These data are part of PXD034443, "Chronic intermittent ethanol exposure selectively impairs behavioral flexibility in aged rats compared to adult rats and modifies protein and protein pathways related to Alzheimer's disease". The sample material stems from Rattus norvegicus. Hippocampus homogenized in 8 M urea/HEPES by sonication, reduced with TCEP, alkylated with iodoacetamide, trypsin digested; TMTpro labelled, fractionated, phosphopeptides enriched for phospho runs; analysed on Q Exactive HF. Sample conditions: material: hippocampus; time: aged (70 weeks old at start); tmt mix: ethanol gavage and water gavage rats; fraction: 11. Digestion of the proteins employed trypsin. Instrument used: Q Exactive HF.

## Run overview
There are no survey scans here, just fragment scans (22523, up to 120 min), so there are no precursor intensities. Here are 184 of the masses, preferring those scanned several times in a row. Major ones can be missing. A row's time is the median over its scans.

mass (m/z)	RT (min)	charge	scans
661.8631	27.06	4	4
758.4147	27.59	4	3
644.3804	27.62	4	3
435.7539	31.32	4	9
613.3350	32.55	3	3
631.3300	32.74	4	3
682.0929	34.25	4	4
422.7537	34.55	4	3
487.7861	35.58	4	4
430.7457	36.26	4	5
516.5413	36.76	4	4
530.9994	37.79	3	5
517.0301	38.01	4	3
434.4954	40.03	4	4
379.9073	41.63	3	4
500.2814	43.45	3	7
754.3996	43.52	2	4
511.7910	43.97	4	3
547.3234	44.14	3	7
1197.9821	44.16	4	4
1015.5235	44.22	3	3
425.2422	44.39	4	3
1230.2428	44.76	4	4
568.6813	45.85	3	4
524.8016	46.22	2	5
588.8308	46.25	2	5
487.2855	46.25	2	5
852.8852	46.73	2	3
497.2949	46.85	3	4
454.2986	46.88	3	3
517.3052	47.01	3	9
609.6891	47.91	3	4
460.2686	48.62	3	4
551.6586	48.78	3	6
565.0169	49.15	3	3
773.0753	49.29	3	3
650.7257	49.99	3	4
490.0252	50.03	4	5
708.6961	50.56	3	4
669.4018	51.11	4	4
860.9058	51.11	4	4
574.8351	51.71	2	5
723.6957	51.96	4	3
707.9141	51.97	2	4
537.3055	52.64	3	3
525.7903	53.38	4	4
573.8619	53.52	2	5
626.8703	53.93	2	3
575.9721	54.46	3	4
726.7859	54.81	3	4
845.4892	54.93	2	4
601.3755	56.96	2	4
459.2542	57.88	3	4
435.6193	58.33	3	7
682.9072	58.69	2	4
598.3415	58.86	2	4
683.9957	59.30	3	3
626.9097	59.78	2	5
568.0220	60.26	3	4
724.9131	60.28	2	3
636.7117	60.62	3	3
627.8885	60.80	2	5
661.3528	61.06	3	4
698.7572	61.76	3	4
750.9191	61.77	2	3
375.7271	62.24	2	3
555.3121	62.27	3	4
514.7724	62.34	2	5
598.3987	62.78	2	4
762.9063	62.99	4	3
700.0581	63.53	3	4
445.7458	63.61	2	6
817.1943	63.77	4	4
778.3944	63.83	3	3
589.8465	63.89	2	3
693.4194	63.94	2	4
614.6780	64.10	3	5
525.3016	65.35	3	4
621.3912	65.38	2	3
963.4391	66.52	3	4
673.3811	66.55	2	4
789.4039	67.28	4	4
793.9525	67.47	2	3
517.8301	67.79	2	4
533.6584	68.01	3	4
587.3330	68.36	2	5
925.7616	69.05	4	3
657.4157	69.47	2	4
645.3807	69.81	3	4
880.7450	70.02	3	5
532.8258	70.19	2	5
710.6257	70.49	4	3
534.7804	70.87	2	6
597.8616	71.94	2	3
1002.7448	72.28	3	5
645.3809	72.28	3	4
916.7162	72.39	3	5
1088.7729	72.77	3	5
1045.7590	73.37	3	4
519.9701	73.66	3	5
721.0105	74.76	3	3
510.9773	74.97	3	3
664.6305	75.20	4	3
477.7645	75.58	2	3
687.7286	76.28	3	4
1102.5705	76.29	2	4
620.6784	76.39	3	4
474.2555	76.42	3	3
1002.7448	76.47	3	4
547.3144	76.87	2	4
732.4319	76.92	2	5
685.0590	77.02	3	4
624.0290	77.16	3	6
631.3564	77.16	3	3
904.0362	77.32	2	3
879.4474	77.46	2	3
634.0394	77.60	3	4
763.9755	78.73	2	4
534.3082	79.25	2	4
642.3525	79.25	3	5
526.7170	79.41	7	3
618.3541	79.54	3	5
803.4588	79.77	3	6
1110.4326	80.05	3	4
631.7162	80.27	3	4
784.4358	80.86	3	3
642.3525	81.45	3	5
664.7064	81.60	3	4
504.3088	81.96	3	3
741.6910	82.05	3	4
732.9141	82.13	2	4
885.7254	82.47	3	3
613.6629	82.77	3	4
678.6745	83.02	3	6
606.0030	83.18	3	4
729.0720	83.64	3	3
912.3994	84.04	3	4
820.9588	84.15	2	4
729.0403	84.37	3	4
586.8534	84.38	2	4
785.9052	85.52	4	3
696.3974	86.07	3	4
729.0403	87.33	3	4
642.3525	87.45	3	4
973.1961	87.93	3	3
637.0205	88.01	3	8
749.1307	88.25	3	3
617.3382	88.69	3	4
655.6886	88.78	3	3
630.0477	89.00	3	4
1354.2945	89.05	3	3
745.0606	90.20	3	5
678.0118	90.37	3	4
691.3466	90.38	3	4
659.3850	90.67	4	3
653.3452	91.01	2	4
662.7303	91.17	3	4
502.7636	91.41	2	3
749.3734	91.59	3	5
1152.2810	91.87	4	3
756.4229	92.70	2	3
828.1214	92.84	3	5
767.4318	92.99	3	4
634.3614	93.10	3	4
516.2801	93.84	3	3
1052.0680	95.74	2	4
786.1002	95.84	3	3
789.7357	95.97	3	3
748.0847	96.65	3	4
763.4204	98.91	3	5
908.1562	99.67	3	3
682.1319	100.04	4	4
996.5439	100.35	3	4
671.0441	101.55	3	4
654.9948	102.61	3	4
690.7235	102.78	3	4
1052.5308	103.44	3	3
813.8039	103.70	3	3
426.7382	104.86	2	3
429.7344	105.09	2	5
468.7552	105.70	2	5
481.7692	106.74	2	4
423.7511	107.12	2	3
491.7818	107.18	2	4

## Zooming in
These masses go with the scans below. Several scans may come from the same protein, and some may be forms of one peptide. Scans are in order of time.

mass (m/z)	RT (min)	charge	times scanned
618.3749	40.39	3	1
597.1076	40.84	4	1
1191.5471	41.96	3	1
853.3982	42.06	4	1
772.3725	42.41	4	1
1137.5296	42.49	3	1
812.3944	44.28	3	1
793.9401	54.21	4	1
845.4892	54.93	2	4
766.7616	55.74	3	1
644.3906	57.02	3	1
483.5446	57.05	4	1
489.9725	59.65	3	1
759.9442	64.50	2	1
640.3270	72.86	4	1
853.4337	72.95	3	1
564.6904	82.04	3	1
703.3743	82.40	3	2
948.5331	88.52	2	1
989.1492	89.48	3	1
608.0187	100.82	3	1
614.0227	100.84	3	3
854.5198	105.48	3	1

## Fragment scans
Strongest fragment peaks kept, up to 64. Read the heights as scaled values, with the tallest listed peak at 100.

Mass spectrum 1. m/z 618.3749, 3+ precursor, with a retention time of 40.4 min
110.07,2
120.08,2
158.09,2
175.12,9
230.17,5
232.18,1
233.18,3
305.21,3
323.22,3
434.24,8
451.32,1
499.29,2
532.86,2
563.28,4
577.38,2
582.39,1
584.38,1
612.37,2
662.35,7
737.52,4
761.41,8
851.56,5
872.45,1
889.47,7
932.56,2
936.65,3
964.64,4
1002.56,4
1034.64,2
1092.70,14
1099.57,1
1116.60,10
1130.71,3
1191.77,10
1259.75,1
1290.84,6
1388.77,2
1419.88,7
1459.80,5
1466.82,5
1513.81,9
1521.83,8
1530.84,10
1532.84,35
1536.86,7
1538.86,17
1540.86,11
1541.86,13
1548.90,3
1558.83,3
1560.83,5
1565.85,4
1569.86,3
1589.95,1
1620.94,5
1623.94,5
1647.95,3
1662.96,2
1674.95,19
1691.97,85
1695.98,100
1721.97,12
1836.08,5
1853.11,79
Annotation:
- y1, 175.12
- y4, 434.24
- y5, 563.28
- y6, 662.35
- y7, 761.41
- y8, 889.47
- y9, 1002.56
- y10, 1116.60
- b1, 737.52
- b2, 851.56
- b3, 964.64
- b4, 1092.70
- b5, 1191.77
- b6, 1290.84
- b7, 1419.88
- y1-NH3, 158.09
- y8-NH3, 872.45
- y10-NH3, 1099.57
- b9-H2O, 1589.95
- a3, 936.65
- prec-H2O³⁺, 612.37
- prec, 1853.11
- intact tag, 305.21
Rank 1: [TMTpro]-K[TMTpro]NLQVVETSAR
Match confidence: confident

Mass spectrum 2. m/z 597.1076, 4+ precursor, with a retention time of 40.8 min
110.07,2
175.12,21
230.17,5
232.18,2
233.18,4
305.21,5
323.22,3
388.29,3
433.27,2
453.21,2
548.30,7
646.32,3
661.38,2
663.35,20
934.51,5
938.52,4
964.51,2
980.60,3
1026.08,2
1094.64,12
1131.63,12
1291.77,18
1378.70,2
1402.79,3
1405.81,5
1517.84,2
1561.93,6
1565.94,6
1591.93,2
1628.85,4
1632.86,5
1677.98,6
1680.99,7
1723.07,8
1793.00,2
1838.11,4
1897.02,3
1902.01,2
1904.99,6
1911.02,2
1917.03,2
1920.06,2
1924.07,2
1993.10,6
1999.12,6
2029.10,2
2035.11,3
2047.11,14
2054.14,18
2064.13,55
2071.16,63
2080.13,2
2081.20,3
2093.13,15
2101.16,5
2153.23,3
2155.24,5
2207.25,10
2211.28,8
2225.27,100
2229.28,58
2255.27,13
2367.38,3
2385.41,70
Annotation:
- y1, 175.12
- y3, 453.21
- y5, 663.35
- y8, 1291.77
- y9, 1405.81
- y10, 1838.11
- b1, 433.27
- b2, 548.30
- b3, 980.60
- b4, 1094.64
- b7, 1723.07
- b11, 2211.28
- y5-NH3, 646.32
- prec, 2385.41
- intact tag, 305.21
Rank 1: [TMTpro]-QDK[TMTpro]NPVK[TMTpro]PLYDR
Match confidence: confident

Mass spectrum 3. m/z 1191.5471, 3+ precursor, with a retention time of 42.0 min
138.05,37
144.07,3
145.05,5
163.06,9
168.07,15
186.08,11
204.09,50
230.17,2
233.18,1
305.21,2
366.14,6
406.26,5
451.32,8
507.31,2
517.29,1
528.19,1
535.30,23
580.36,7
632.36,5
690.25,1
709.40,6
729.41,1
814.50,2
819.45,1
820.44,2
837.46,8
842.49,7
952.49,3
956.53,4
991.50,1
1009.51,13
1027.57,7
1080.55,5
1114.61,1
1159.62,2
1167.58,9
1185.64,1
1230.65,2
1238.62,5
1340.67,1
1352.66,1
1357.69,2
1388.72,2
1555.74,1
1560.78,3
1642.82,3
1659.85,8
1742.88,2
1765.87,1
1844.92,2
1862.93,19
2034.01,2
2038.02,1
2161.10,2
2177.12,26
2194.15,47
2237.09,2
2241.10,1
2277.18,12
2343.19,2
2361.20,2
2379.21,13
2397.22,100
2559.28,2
Annotation:
- y1, 451.32
- y2, 580.36
- y3, 709.40
- y4, 837.46
- y5, 952.49
- y6, 1009.51
- y7, 1080.55
- y8, 1167.58
- y9, 1238.62
- y10, 1352.66
- y13, 1659.85
- b1, 406.26
- b2, 535.30
- b3, 632.36
- b4, 729.41
- b5, 842.49
- b6, 956.53
- b7, 1027.57
- b8, 1114.61
- b9, 1185.64
- b11, 1357.69
- y4-H2O, 819.45
- y4-NH3, 820.44
- y6-H2O, 991.50
- y13-NH3, 1642.82
- b2-H2O, 517.29
- b11-NH3, 1340.67
- a2, 507.31
- a5, 814.50
- HexNAc fragment, 138.05
- HexNAc fragment, 144.07
- HexNAc-2H2O, 168.07
- HexNAc-H2O, 186.08
- HexNAc, 204.09
- HexHexNAc, 366.14
- Hex2HexNAc, 528.19
- Y0, 2194.15
- Y1, 2397.22
- intact tag, 305.21
Rank 1: [TMTpro]-TEPPLN[Glycan:HexNAc2Hex6]ASAGDQEEK[TMTpro]
Match confidence: fairly confident

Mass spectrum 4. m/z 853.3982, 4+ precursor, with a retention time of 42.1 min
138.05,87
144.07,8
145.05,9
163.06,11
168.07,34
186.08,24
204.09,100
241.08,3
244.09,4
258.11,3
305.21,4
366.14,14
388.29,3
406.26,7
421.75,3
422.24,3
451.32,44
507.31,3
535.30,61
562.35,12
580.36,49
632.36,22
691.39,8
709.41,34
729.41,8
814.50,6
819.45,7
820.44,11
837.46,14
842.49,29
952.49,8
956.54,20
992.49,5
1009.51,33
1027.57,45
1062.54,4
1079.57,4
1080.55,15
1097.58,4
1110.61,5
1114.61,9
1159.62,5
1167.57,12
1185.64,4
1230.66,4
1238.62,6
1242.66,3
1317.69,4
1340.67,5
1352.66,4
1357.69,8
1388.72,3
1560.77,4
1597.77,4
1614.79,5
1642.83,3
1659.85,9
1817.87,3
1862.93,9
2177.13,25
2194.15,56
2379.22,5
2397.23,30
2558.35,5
Annotation:
- y1, 451.32
- y2, 580.36
- y3, 709.41
- y4, 837.46
- y5, 952.49
- y6, 1009.51
- y7, 1080.55
- y8, 1167.57
- y9, 1238.62
- y10, 1352.66
- y13, 1659.85
- b1, 406.26
- b2, 535.30
- b3, 632.36
- b4, 729.41
- b5, 842.49
- b6, 956.54
- b7, 1027.57
- b8, 1114.61
- b9, 1185.64
- b10, 1242.66
- b11, 1357.69
- b13, 1614.79
- y2-H2O, 562.35
- y3-H2O, 691.39
- y4-H2O, 819.45
- y4-NH3, 820.44
- y6-NH3, 992.49
- y7-H2O, 1062.54
- y13-NH3, 1642.83
- b8-NH3, 1097.58
- b11-NH3, 1340.67
- b13-NH3, 1597.77
- a2, 507.31
- a5, 814.50
- HexNAc fragment, 138.05
- HexNAc fragment, 144.07
- HexNAc-2H2O, 168.07
- HexNAc-H2O, 186.08
- HexNAc, 204.09
- HexHexNAc, 366.14
- Y0, 2194.15
- Y1, 2397.23
- internal DQ, 244.09
- internal QE, 258.11
- internal PPLN, 422.24
- intact tag, 305.21
Rank 1: [TMTpro]-TEPPLN[Glycan:HexNAc2Hex5]ASAGDQEEK[TMTpro]
Match confidence: fairly confident

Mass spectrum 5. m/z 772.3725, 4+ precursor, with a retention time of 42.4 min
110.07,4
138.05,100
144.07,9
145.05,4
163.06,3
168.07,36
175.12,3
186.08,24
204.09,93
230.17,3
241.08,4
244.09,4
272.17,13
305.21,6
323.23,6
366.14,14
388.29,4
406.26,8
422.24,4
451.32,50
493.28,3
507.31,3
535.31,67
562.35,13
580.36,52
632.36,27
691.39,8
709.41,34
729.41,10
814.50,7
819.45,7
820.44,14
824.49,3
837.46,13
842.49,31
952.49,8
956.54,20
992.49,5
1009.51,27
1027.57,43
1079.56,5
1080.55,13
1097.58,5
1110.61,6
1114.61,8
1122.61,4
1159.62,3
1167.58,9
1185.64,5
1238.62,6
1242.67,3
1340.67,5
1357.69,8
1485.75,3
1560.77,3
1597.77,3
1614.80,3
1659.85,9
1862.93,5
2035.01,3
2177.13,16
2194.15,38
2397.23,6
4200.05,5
Annotation:
- y1, 451.32
- y2, 580.36
- y3, 709.41
- y4, 837.46
- y5, 952.49
- y6, 1009.51
- y7, 1080.55
- y8, 1167.58
- y9, 1238.62
- y13, 1659.85
- b1, 406.26
- b2, 535.31
- b3, 632.36
- b4, 729.41
- b5, 842.49
- b6, 956.54
- b7, 1027.57
- b8, 1114.61
- b9, 1185.64
- b10, 1242.67
- b11, 1357.69
- b12, 1485.75
- b13, 1614.80
- y2-H2O, 562.35
- y3-H2O, 691.39
- y4-H2O, 819.45
- y4-NH3, 820.44
- y6-NH3, 992.49
- b5-H2O, 824.49
- b8-NH3, 1097.58
- b11-NH3, 1340.67
- b13-NH3, 1597.77
- a2, 507.31
- a5, 814.50
- HexNAc fragment, 138.05
- HexNAc fragment, 144.07
- HexNAc-2H2O, 168.07
- HexNAc-H2O, 186.08
- HexNAc, 204.09
- HexHexNAc, 366.14
- Y0, 2194.15
- Y1, 2397.23
- internal DQ, 244.09
- internal PPLN, 422.24
- internal PPLNA, 493.28
- intact tag, 305.21
Rank 1: [TMTpro]-TEPPLN[Glycan:HexNAc2Hex3]ASAGDQEEK[TMTpro]
Match confidence: fairly confident

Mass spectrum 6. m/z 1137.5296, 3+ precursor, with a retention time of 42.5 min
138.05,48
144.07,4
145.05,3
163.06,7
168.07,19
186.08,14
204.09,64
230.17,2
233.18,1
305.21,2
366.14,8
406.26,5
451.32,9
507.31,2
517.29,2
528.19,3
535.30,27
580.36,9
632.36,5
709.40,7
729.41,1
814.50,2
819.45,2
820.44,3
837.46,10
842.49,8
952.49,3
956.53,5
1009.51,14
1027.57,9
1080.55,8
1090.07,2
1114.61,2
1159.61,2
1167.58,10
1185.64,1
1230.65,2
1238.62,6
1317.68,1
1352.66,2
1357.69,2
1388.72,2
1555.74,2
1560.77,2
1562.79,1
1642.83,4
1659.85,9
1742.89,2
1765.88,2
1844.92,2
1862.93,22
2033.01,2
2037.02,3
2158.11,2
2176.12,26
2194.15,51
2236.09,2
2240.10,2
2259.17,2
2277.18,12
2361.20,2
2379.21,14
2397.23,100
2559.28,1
Annotation:
- y1, 451.32
- y2, 580.36
- y3, 709.40
- y4, 837.46
- y5, 952.49
- y6, 1009.51
- y7, 1080.55
- y8, 1167.58
- y9, 1238.62
- y10, 1352.66
- y12, 1562.79
- y13, 1659.85
- b1, 406.26
- b2, 535.30
- b3, 632.36
- b4, 729.41
- b5, 842.49
- b6, 956.53
- b7, 1027.57
- b8, 1114.61
- b9, 1185.64
- b11, 1357.69
- y4-H2O, 819.45
- y4-NH3, 820.44
- y13-NH3, 1642.83
- b2-H2O, 517.29
- a2, 507.31
- a5, 814.50
- HexNAc fragment, 138.05
- HexNAc fragment, 144.07
- HexNAc-2H2O, 168.07
- HexNAc-H2O, 186.08
- HexNAc, 204.09
- HexHexNAc, 366.14
- Hex2HexNAc, 528.19
- Y0, 2194.15
- Y1, 2397.23
- intact tag, 305.21
Rank 1: [TMTpro]-TEPPLN[Glycan:HexNAc2Hex5]ASAGDQEEK[TMTpro]
Match confidence: fairly confident

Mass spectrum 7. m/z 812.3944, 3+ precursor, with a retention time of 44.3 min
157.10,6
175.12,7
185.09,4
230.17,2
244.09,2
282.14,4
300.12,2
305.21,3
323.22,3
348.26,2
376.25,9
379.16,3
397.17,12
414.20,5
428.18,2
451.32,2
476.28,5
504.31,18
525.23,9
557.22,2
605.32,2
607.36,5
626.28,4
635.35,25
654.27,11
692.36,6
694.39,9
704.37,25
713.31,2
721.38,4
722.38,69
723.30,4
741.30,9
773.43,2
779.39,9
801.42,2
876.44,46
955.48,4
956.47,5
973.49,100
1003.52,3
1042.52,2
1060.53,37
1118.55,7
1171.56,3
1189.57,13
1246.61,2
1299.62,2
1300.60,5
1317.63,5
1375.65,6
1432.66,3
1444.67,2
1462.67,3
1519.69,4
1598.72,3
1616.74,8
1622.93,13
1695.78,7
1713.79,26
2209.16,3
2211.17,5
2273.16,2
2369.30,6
Annotation:
- y1, 175.12
- y4, 476.28
- y5, 605.32
- y6, 692.36
- y7, 779.39
- y8, 876.44
- y9, 973.49
- y10, 1060.53
- y11, 1189.57
- y12, 1317.63
- y13, 1432.66
- y14, 1519.69
- y15, 1616.74
- y16, 1713.79
- b1, 376.25
- b2, 504.31
- b3, 635.35
- b4, 722.38
- b7, 1003.52
- b8, 1118.55
- b9, 1246.61
- b10, 1375.65
- b11, 1462.67
- y9-H2O, 955.48
- y9-NH3, 956.47
- y10-H2O, 1042.52
- y11-H2O, 1171.56
- y12-H2O, 1299.62
- y12-NH3, 1300.60
- y15-H2O, 1598.72
- y16-H2O, 1695.78
- b4-H2O, 704.37
- b5-H2O, 801.42
- b11-H2O, 1444.67
- a1, 348.26
- a3, 607.36
- a4, 694.39
- internal SP-CO, 157.10
- internal SP, 185.09
- internal DQ, 244.09
- internal SPP, 282.14
- internal PSD, 300.12
- internal PPSD, 397.17
- internal PSDQ, 428.18
- internal PPSDQ, 525.23
- internal PSDQE, 557.22
- internal PPSDQE, 654.27
- intact tag, 305.21
Rank 1: [TMTpro]-AQMSPPSDQESPPSSETSIR
Match confidence: confident

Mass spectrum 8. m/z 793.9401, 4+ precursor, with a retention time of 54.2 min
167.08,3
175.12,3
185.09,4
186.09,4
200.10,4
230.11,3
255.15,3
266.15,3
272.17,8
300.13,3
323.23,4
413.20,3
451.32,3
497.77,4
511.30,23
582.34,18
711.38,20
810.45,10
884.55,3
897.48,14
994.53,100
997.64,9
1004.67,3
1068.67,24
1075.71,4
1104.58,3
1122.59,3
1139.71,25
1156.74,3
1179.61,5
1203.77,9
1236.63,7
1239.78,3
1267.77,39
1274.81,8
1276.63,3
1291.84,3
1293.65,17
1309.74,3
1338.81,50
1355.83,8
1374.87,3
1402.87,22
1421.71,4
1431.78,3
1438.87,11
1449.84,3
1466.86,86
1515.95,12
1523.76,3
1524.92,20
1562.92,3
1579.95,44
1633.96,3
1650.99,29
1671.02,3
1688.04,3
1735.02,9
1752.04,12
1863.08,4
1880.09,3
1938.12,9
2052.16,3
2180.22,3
Annotation:
- y1, 175.12
- y2, 272.17
- y5, 511.30
- y6, 582.34
- y7, 711.38
- y8, 810.45
- y9, 897.48
- y10, 994.53
- y10²⁺, 497.77
- y11, 1122.59
- y12, 1179.61
- y13, 1236.63
- y14, 1293.65
- y15, 1421.71
- b2, 884.55
- b3, 997.64
- b4, 1068.67
- b5, 1139.71
- b6, 1267.77
- b7, 1338.81
- b8, 1466.86
- b9, 1579.95
- b10, 1650.99
- b11, 1752.04
- b12, 1880.09
- y2-NH3, 255.15
- y11-H2O, 1104.58
- y14-NH3, 1276.63
- b4-CH4SO, 1004.67
- b5-CH4SO, 1075.71
- b6-CH4SO, 1203.77
- b7-CH4SO, 1274.81
- b8-CH4SO, 1402.87
- b8-NH3, 1449.84
- b9-CH4SO, 1515.95
- b9-NH3, 1562.92
- b10-NH3, 1633.96
- b11-CH4SO, 1688.04
- a6, 1239.78
- a8, 1438.87
- internal PS-H2O, 167.08
- internal PS, 185.09
- internal QG, 186.09
- internal AQ, 200.10
- internal TQ, 230.11
- internal QGGG, 300.13
- internal PSVE, 413.20
Rank 1: [TMTpro]-K[TMTpro]M[Oxidation]LAAQAQLATQGGGQPSVEAPAAPR
Match confidence: confident

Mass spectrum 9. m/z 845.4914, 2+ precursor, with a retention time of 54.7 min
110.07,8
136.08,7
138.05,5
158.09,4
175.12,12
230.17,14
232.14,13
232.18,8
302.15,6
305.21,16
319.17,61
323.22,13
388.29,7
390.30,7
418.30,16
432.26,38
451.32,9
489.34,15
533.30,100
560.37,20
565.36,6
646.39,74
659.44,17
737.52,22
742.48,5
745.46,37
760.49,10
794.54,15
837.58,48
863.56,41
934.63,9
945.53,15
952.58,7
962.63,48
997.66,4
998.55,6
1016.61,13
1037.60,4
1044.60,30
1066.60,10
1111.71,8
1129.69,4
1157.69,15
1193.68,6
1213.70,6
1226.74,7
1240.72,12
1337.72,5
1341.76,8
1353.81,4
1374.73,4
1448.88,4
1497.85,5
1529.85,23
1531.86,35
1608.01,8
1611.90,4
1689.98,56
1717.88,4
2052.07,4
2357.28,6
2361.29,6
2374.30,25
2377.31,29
Annotation:
- y1, 175.12
- y2, 232.14
- y3, 319.17
- y4, 432.26
- y5, 533.30
- y6, 646.39
- y7, 745.46
- b1, 737.52
- b2, 794.54
- b3, 945.53
- b4, 1044.60
- b5, 1157.69
- y1-NH3, 158.09
- y3-NH3, 302.15
- b6-H2O, 1240.72
- b7-H2O, 1353.81
- b9-H2O, 1497.85
- a4, 1016.61
- a5, 1129.69
- prec, 1689.98
- intact tag, 305.21
Rank 1: [TMTpro]-K[TMTpro]GC[Trioxidation]VITISGR
Match confidence: fairly confident

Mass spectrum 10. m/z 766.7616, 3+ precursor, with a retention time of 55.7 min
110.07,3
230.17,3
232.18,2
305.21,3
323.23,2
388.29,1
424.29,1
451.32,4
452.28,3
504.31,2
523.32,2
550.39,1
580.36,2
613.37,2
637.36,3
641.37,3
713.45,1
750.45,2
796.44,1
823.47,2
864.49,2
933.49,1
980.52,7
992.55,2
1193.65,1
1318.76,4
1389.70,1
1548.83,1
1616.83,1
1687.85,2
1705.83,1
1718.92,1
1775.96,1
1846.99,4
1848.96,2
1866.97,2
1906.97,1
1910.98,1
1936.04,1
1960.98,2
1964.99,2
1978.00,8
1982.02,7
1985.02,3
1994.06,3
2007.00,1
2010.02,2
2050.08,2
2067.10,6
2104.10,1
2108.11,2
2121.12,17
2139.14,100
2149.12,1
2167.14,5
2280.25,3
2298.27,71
Annotation:
- y1, 451.32
- y2, 580.36
- y4, 796.44
- y6, 980.52
- y8, 1193.65
- y11, 1548.83
- y13, 1775.96
- y14, 1846.99
- b1, 452.28
- b2, 523.32
- b3, 637.36
- b4, 750.45
- b5, 864.49
- b6, 992.55
- b9, 1318.76
- b13, 1718.92
- a1, 424.29
- prec, 2298.27
- intact tag, 305.21
Rank 1: [TMTpro]-FANLNQLGRPSSEEK[TMTpro]
Match confidence: fairly confident

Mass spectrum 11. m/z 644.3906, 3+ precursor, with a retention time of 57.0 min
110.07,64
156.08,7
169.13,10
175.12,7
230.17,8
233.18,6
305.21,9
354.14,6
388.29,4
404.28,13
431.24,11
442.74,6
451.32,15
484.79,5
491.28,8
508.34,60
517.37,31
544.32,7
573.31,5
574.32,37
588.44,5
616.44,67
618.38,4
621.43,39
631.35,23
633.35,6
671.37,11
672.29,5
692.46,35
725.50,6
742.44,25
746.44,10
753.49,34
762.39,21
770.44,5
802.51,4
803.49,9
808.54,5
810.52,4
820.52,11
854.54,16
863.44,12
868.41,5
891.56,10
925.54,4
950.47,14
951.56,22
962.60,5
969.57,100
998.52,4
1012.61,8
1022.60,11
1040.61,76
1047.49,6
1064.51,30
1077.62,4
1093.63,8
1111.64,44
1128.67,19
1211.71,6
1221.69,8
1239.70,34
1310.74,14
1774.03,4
Annotation:
- y1, 451.32
- y2, 508.34
- y3, 621.43
- y4, 692.46
- y5, 820.52
- y6, 891.56
- y7, 962.60
- y8, 1077.62
- b1, 404.28
- b2, 517.37
- b3, 616.44
- b4, 753.49
- b5, 854.54
- b6, 969.57
- b7, 1040.61
- b8, 1111.64
- b9, 1239.70
- b10, 1310.74
- y5-NH3, 803.49
- b6-H2O, 951.56
- b7-H2O, 1022.60
- b8-H2O, 1093.63
- b9-H2O, 1221.69
- a3, 588.44
- a4, 725.50
- a7, 1012.61
- a9, 1211.71
- internal HTD, 354.14
- immonium H, 110.07
- intact tag, 305.21
Rank 1: [TMTpro]-VLVHTDAAQALGK[TMTpro]
Match confidence: confident

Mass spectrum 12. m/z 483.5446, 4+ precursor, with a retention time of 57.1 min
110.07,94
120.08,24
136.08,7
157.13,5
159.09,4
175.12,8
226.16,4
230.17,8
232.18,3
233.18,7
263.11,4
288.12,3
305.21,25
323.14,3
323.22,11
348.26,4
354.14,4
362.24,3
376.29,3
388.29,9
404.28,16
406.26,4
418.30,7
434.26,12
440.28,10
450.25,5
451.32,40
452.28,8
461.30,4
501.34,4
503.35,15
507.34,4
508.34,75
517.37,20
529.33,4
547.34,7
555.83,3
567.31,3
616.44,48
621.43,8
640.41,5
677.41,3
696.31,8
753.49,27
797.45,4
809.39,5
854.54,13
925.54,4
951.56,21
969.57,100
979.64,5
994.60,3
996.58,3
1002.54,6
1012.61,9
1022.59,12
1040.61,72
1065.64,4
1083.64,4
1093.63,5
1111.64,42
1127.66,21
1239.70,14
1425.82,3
Same neutral mass as scan 11, at another charge and at about the same time. Recurring here: scan 11's b5, b6, b7, b8, b9, y1, y2 and y3.
Annotation:
- y1, 451.32
- y1²⁺, 226.16
- y2, 508.34
- y3, 621.43
- b1, 404.28
- b2, 517.37
- b3, 616.44
- b4, 753.49
- b5, 854.54
- b6, 969.57
- b7, 1040.61
- b8, 1111.64
- b9, 1239.70
- b6-H2O, 951.56
- b7-H2O, 1022.59
- b8-H2O, 1093.63
- a1, 376.29
- a7, 1012.61
- a8, 1083.64
- internal TDA, 288.12
- internal HTD, 354.14
- immonium H, 110.07
- intact tag, 305.21
Rank 1: [TMTpro]-VLVHTDAAQALGK[TMTpro]
Match confidence: confident

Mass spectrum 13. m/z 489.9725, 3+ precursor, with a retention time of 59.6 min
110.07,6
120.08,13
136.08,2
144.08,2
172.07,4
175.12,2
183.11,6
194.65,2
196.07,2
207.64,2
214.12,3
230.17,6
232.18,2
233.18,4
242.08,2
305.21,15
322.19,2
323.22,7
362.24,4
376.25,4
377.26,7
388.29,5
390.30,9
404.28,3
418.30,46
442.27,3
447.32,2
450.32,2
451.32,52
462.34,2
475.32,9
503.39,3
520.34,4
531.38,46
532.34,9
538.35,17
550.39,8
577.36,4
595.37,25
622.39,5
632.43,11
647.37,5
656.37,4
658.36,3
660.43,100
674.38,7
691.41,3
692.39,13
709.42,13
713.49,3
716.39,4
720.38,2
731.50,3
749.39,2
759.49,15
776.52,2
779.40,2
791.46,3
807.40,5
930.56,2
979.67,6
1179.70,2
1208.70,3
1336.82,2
Annotation:
- y1, 451.32
- y2, 538.35
- y3, 595.37
- y4, 709.42
- b1, 418.30
- b2, 531.38
- b3, 660.43
- b4, 759.49
- b6, 930.56
- y2-H2O, 520.34
- y3-H2O, 577.36
- y4-H2O, 691.41
- y4-NH3, 692.39
- y5-NH3, 791.46
- a1, 390.30
- a2, 503.39
- a3, 632.43
- a4, 731.50
- internal NG-CO, 144.08
- internal NG, 172.07
- internal VN, 214.12
- intact tag, 305.21
Rank 1: [TMTpro]-LLEVNGSK[TMTpro]
Match confidence: confident

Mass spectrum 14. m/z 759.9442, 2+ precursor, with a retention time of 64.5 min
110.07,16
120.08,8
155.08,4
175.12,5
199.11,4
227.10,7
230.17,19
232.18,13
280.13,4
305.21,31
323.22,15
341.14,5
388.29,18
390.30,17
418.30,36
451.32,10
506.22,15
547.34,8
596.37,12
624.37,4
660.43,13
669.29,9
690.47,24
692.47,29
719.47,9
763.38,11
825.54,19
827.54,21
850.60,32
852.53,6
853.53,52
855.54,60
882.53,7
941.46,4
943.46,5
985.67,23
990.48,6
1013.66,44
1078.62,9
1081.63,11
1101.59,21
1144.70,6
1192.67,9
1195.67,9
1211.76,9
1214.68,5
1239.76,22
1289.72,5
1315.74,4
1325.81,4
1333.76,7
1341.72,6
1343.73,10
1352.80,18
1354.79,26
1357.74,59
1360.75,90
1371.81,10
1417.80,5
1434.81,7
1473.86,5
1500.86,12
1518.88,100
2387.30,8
Annotation:
- y2, 280.13
- y4, 506.22
- y5, 669.29
- y6, 1101.59
- b1, 418.30
- b2, 850.60
- b3, 1013.66
- b5, 1239.76
- a1, 390.30
- a3, 985.67
- a5, 1211.76
- prec, 1518.88
- internal PEN, 341.14
- immonium F, 120.08
- intact tag, 305.21
Rank 1: [TMTpro]-IK[TMTpro]YPENF
Match confidence: fairly confident

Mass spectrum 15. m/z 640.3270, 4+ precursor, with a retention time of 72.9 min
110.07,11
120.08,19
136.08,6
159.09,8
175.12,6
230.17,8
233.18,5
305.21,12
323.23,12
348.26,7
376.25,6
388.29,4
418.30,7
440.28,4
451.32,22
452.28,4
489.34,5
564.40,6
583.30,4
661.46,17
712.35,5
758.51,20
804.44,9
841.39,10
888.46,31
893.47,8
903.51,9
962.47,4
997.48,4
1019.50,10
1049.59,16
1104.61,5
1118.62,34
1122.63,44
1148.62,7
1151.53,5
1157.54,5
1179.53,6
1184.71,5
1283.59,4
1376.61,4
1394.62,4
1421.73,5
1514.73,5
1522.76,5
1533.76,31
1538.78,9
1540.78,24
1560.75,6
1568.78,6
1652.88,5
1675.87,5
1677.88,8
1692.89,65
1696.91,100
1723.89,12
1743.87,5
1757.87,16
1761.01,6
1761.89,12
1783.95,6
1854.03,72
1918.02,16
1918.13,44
Annotation:
- y1, 451.32
- y2, 564.40
- y3, 661.46
- y4, 758.51
- b5, 888.46
- b6, 1019.50
- b7, 1179.53
- b9, 1394.62
- b9-H2O, 1376.61
- a7, 1151.53
- immonium H, 110.07
- immonium F, 120.08
- intact tag, 305.21
Rank 1: [TMTpro]-HTVMDMC[Carbamidomethyl]SQVFC[Carbamidomethyl]PPLK[TMTpro]
Match confidence: confident

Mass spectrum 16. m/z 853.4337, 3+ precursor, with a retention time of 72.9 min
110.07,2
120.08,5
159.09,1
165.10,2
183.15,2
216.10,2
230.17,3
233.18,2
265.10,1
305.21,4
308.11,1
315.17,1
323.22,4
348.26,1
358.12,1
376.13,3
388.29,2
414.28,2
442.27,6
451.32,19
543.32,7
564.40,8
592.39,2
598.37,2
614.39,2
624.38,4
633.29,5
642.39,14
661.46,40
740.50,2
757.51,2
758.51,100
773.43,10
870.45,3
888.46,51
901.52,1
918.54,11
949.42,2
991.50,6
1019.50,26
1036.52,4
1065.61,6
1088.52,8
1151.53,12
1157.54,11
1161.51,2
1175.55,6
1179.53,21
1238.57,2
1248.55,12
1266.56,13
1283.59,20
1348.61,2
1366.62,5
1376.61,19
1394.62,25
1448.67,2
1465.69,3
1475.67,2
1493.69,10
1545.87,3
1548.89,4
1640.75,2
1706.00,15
The same neutral mass as scan 15, in a different charge state and at about the same time. The peaks in common include scan 15's b5, b6, b7, b9, y1, y2, y3 and y4.
Annotation:
- y1, 451.32
- y2, 564.40
- y3, 661.46
- y4, 758.51
- y5, 918.54
- y6, 1065.61
- b1, 442.27
- b2, 543.32
- b3, 642.39
- b4, 773.43
- b5, 888.46
- b6, 1019.50
- b7, 1179.53
- b8, 1266.56
- b9, 1394.62
- b10, 1493.69
- b11, 1640.75
- b13²⁺, 949.42
- y4-H2O, 740.50
- y5-NH3, 901.52
- b3-H2O, 624.38
- b5-H2O, 870.45
- b7-H2O, 1161.51
- b8-H2O, 1248.55
- b9-H2O, 1376.61
- b10-H2O, 1475.67
- a1, 414.28
- a3, 614.39
- a6, 991.50
- a7, 1151.53
- a8, 1238.57
- a9, 1366.62
- a10, 1465.69
- internal SQ, 216.10
- internal FC[Carbamidomethyl], 308.11
- internal SQV, 315.17
- internal C[Carbamidomethyl]SQ-H2O, 358.12
- internal C[Carbamidomethyl]SQ, 376.13
- immonium H, 110.07
- immonium F, 120.08
- intact tag, 305.21
Rank 1: [TMTpro]-HTVMDMC[Carbamidomethyl]SQVFC[Carbamidomethyl]PPLK[TMTpro]
Match confidence: confident

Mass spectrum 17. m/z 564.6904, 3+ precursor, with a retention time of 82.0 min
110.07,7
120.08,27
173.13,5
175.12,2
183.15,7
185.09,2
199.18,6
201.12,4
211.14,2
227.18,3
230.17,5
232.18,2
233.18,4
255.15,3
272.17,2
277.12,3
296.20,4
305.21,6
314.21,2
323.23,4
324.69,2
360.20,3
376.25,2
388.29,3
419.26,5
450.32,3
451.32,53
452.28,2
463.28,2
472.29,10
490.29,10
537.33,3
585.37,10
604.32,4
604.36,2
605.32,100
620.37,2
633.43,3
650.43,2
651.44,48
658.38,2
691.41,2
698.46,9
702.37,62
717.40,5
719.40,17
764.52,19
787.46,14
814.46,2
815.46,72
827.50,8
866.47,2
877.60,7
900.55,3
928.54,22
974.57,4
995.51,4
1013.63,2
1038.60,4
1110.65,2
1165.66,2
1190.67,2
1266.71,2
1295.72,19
Annotation:
- y1, 451.32
- y3, 651.44
- y4, 764.52
- y5, 877.60
- b1, 419.26
- b2, 490.29
- b3, 605.32
- b4, 702.37
- b5, 815.46
- b6, 928.54
- y3-H2O, 633.43
- b2-H2O, 472.29
- b8-H2O, 1110.65
- a5, 787.46
- a6, 900.55
- internal IS-CO, 173.13
- internal PI-CO, 183.15
- internal IL-CO, 199.18
- internal IS, 201.12
- internal PI, 211.14
- internal IL, 227.18
- internal LIS-H2O, 296.20
- internal LIS, 314.21
- intact tag, 305.21
Rank 1: [TMTpro]-NADPILISLK[TMTpro]
Match confidence: confident

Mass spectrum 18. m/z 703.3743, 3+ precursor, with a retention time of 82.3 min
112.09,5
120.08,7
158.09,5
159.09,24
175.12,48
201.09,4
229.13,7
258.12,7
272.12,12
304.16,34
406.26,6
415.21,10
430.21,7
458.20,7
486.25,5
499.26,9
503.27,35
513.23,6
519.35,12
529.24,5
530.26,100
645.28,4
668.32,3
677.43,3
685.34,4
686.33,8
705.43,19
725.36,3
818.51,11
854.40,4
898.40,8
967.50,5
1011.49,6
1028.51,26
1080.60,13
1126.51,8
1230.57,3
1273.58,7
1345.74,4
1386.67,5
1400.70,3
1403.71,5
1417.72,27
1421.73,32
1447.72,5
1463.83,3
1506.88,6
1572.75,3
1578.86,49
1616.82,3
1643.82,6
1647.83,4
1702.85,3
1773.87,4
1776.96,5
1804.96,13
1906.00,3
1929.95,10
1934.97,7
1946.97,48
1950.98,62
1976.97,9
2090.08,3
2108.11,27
Annotation:
- y1, 175.12
- y2, 304.16
- y4, 530.26
- y5, 645.28
- y8, 1028.51
- y13, 1702.85
- b1, 406.26
- b2, 519.35
- b3, 705.43
- b4, 818.51
- b6, 1080.60
- b9, 1463.83
- b10, 1578.86
- b12, 1804.96
- b13²⁺, 967.50
- y1-NH3, 158.09
- y4-NH3, 513.23
- y7-NH3, 898.40
- y8-NH3, 1011.49
- y9-NH3, 1126.51
- y10-NH3, 1273.58
- y11-NH3, 1386.67
- y12-NH3, 1572.75
- a3, 677.43
- a12, 1776.96
- prec, 2108.11
- internal DINR, 499.26
- immonium R-NH3, 112.09
- immonium F, 120.08
- immonium W, 159.09
Rank 1: [TMTpro]-TLWLFDINRDPEER
Match confidence: confident

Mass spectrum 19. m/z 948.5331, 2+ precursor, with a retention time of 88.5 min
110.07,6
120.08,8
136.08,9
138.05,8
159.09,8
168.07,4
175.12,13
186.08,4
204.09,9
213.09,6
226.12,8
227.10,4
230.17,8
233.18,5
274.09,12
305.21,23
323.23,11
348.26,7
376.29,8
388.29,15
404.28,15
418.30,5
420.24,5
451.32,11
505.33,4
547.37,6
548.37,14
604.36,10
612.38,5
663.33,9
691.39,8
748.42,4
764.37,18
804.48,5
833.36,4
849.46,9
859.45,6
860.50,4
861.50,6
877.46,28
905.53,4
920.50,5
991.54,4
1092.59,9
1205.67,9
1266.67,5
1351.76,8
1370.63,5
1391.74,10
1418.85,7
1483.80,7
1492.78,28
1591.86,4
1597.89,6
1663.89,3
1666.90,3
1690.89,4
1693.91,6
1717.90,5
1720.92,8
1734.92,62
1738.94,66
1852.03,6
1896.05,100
Annotation:
- y1, 175.12
- y6, 612.38
- y8, 860.50
- y9, 991.54
- y10, 1092.59
- y11, 1205.67
- y13, 1391.74
- y14, 1492.78
- b1, 404.28
- b2, 505.33
- b4, 691.39
- b5, 804.48
- b6, 905.53
- b9-H2O, 1266.67
- a1, 376.29
- prec, 1896.05
- immonium F, 120.08
- intact tag, 305.21
Rank 1: [TMTpro]-VTGELTMTFPAGIVR
Match confidence: confident

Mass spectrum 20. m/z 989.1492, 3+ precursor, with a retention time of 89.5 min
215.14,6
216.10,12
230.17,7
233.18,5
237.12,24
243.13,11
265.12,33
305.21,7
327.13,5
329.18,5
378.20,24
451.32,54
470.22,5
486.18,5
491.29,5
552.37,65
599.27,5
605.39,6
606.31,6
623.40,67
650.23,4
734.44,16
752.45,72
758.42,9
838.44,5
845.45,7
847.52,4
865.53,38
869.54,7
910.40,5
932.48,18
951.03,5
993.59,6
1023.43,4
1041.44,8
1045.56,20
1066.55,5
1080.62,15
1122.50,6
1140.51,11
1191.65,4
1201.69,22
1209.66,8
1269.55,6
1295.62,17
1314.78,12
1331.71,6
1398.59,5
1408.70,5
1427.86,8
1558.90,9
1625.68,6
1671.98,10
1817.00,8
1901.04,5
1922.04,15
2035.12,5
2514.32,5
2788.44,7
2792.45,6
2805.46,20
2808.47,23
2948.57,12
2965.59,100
Annotation: -
Rank 1: no peptide assigned

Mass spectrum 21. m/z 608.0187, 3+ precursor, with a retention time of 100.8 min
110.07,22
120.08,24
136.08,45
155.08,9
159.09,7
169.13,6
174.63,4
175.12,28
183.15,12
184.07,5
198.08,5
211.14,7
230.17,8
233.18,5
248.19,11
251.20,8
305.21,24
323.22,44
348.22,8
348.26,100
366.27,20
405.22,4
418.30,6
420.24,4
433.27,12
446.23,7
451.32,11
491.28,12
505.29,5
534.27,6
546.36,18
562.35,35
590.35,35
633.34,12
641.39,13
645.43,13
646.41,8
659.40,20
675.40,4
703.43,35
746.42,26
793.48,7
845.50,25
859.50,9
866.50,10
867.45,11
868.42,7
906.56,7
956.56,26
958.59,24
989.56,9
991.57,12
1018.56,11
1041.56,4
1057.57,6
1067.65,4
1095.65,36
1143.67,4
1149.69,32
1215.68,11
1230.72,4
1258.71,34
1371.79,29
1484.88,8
Annotation:
- y1, 175.12
- y3, 405.22
- y4, 534.27
- y5, 633.34
- y6, 746.42
- y7, 859.50
- y8, 956.56
- b1, 420.24
- b2, 491.28
- b3, 590.35
- b4, 703.43
- b5, 866.50
- y10-NH3, 1215.68
- a3, 562.35
- immonium F, 120.08
- immonium Y, 136.08
- intact tag, 305.21
Rank 1: [TMTpro]-DAVIYPILVEFT[Dehydrated]R
Match confidence: leaning
Alternative assignments: [TMTpro]-DAVIYPILVE[Dehydrated]FTR, doubtful

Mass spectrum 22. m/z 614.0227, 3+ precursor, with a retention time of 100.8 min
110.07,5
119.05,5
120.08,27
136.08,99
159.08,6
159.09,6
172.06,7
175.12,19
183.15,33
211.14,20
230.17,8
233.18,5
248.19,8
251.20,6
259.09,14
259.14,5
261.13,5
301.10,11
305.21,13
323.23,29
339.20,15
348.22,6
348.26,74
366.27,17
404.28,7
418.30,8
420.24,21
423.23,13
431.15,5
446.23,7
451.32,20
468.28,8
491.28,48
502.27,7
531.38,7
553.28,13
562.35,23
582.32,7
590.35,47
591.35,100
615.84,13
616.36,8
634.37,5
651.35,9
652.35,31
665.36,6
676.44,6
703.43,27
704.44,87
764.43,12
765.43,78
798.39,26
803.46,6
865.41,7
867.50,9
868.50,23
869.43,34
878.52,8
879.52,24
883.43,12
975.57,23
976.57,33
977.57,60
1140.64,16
Annotation:
- y1, 175.12
- y3, 423.23
- y5, 651.35
- y6, 764.43
- b1, 420.24
- b2, 491.28
- b3, 590.35
- b4, 703.43
- y2-NH3, 259.14
- a3, 562.35
- immonium F, 120.08
- immonium Y, 136.08
- intact tag, 305.21
Rank 1: [TMTpro]-DAVIYPILVEFTR
Match confidence: confident

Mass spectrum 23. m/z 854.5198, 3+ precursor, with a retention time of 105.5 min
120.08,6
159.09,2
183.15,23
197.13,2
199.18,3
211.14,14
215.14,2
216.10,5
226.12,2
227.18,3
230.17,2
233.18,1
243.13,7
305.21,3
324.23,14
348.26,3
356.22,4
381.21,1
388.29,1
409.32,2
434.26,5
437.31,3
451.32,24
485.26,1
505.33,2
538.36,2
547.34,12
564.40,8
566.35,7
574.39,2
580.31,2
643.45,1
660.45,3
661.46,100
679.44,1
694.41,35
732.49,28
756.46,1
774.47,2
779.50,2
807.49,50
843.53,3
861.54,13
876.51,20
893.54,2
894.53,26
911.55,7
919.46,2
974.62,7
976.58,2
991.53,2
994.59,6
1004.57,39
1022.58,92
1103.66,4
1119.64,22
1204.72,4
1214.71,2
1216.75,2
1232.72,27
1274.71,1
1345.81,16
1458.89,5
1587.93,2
Annotation:
- y1, 451.32
- y2, 564.40
- y3, 661.46
- y4, 732.49
- y5, 861.54
- y6, 974.62
- y7, 1103.66
- y8, 1216.75
- b1, 434.26
- b2, 547.34
- b3, 694.41
- b4, 807.49
- b5, 894.53
- b6, 1022.58
- b7, 1119.64
- b8, 1232.72
- b9, 1345.81
- b10, 1458.89
- b11, 1587.93
- y3-H2O, 643.45
- y5-H2O, 843.53
- b5-H2O, 876.51
- b6-H2O, 1004.57
- b8-H2O, 1214.71
- a4, 779.50
- a6, 994.59
- a8, 1204.72
- internal PI-CO, 183.15
- internal IL-CO, 199.18
- internal PI, 211.14
- internal LE-CO, 215.14
- internal SQ, 216.10
- internal QP, 226.12
- internal IL, 227.18
- internal LE, 243.13
- internal PIL, 324.23
- internal LLE, 356.22
- internal PILL, 437.31
- internal LELE, 485.26
- internal PILLE, 566.35
- internal PILLEL, 679.44
- immonium F, 120.08
- intact tag, 305.21
Rank 1: [TMTpro]-EIFLSQPILLELEAPLK[TMTpro]
Match confidence: confident

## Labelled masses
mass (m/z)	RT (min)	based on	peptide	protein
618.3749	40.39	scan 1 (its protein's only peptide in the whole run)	[TMTpro]-K[TMTpro]NLQVVETSAR	Arhgap35 (rests on one peptide)
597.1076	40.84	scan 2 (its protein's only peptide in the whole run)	[TMTpro]-QDK[TMTpro]NPVK[TMTpro]PLYDR	Fam13c (rests on one peptide)
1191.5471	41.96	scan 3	[TMTpro]-TEPPLN[Glycan:HexNAc2Hex6]ASAGDQEEK[TMTpro]	Hyou1
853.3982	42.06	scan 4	[TMTpro]-TEPPLN[Glycan:HexNAc2Hex5]ASAGDQEEK[TMTpro]	Hyou1
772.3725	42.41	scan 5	[TMTpro]-TEPPLN[Glycan:HexNAc2Hex3]ASAGDQEEK[TMTpro]	Hyou1
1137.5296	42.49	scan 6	[TMTpro]-TEPPLN[Glycan:HexNAc2Hex5]ASAGDQEEK[TMTpro]	Hyou1
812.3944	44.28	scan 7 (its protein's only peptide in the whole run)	[TMTpro]-AQMSPPSDQESPPSSETSIR	Clcn2 (rests on one peptide)
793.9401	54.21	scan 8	[TMTpro]-K[TMTpro]M[Oxidation]LAAQAQLATQGGGQPSVEAPAAPR	Slc25a22
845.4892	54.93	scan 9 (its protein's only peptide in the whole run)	[TMTpro]-K[TMTpro]GC[Trioxidation]VITISGR	Acot7 (rests on one peptide)
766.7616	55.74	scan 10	[TMTpro]-FANLNQLGRPSSEEK[TMTpro]	Slc25a22
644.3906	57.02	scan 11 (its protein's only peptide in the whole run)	[TMTpro]-VLVHTDAAQALGK[TMTpro]	Scly (rests on one peptide)
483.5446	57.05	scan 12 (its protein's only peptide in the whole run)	[TMTpro]-VLVHTDAAQALGK[TMTpro]	Scly (rests on one peptide)
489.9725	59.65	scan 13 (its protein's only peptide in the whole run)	[TMTpro]-LLEVNGSK[TMTpro]	Mtmr6 (rests on one peptide)
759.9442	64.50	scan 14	[TMTpro]-IK[TMTpro]YPENF	Ppp1ca (or a close relative)
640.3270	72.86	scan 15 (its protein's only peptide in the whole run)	[TMTpro]-HTVMDMC[Carbamidomethyl]SQVFC[Carbamidomethyl]PPLK[TMTpro]	Srgap3 (rests on one peptide)
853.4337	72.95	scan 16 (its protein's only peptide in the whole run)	[TMTpro]-HTVMDMC[Carbamidomethyl]SQVFC[Carbamidomethyl]PPLK[TMTpro]	Srgap3 (rests on one peptide)
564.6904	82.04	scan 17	[TMTpro]-NADPILISLK[TMTpro]	Coro1c
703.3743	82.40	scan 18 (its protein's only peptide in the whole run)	[TMTpro]-TLWLFDINRDPEER	Arsb (rests on one peptide)
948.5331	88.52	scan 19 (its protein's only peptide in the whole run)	[TMTpro]-VTGELTMTFPAGIVR	Fcho1 (rests on one peptide)
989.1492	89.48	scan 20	no label	-
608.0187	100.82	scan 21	[TMTpro]-DAVIYPILVEFT[Dehydrated]R (site uncertain)	Hyou1
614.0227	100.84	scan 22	[TMTpro]-DAVIYPILVEFTR	Hyou1
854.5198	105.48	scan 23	[TMTpro]-EIFLSQPILLELEAPLK[TMTpro]	Ppp1ca (or a close relative)

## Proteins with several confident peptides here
- Scans 3, 4, 5, 6, 21 and 22: 2 peptides of Hypoxia up-regulated protein 1 (Hyou1, Q63617). These scans cover residues 439-451 and 926-940 of its 999 residues.
- Scans 8 and 10: 2 peptides of Mitochondrial glutamate carrier 1 (Slc25a22, A0A0G2K5L2). These scans cover residues 142-167 and 208-222 of its 323 residues.
- Scans 14 and 23: 2 peptides of Serine/threonine-protein phosphatase PP1-alpha catalytic subunit (Ppp1ca, P62138). These scans cover residues 44-60 and 112-118 of its 330 residues. Each could also come from a close relative.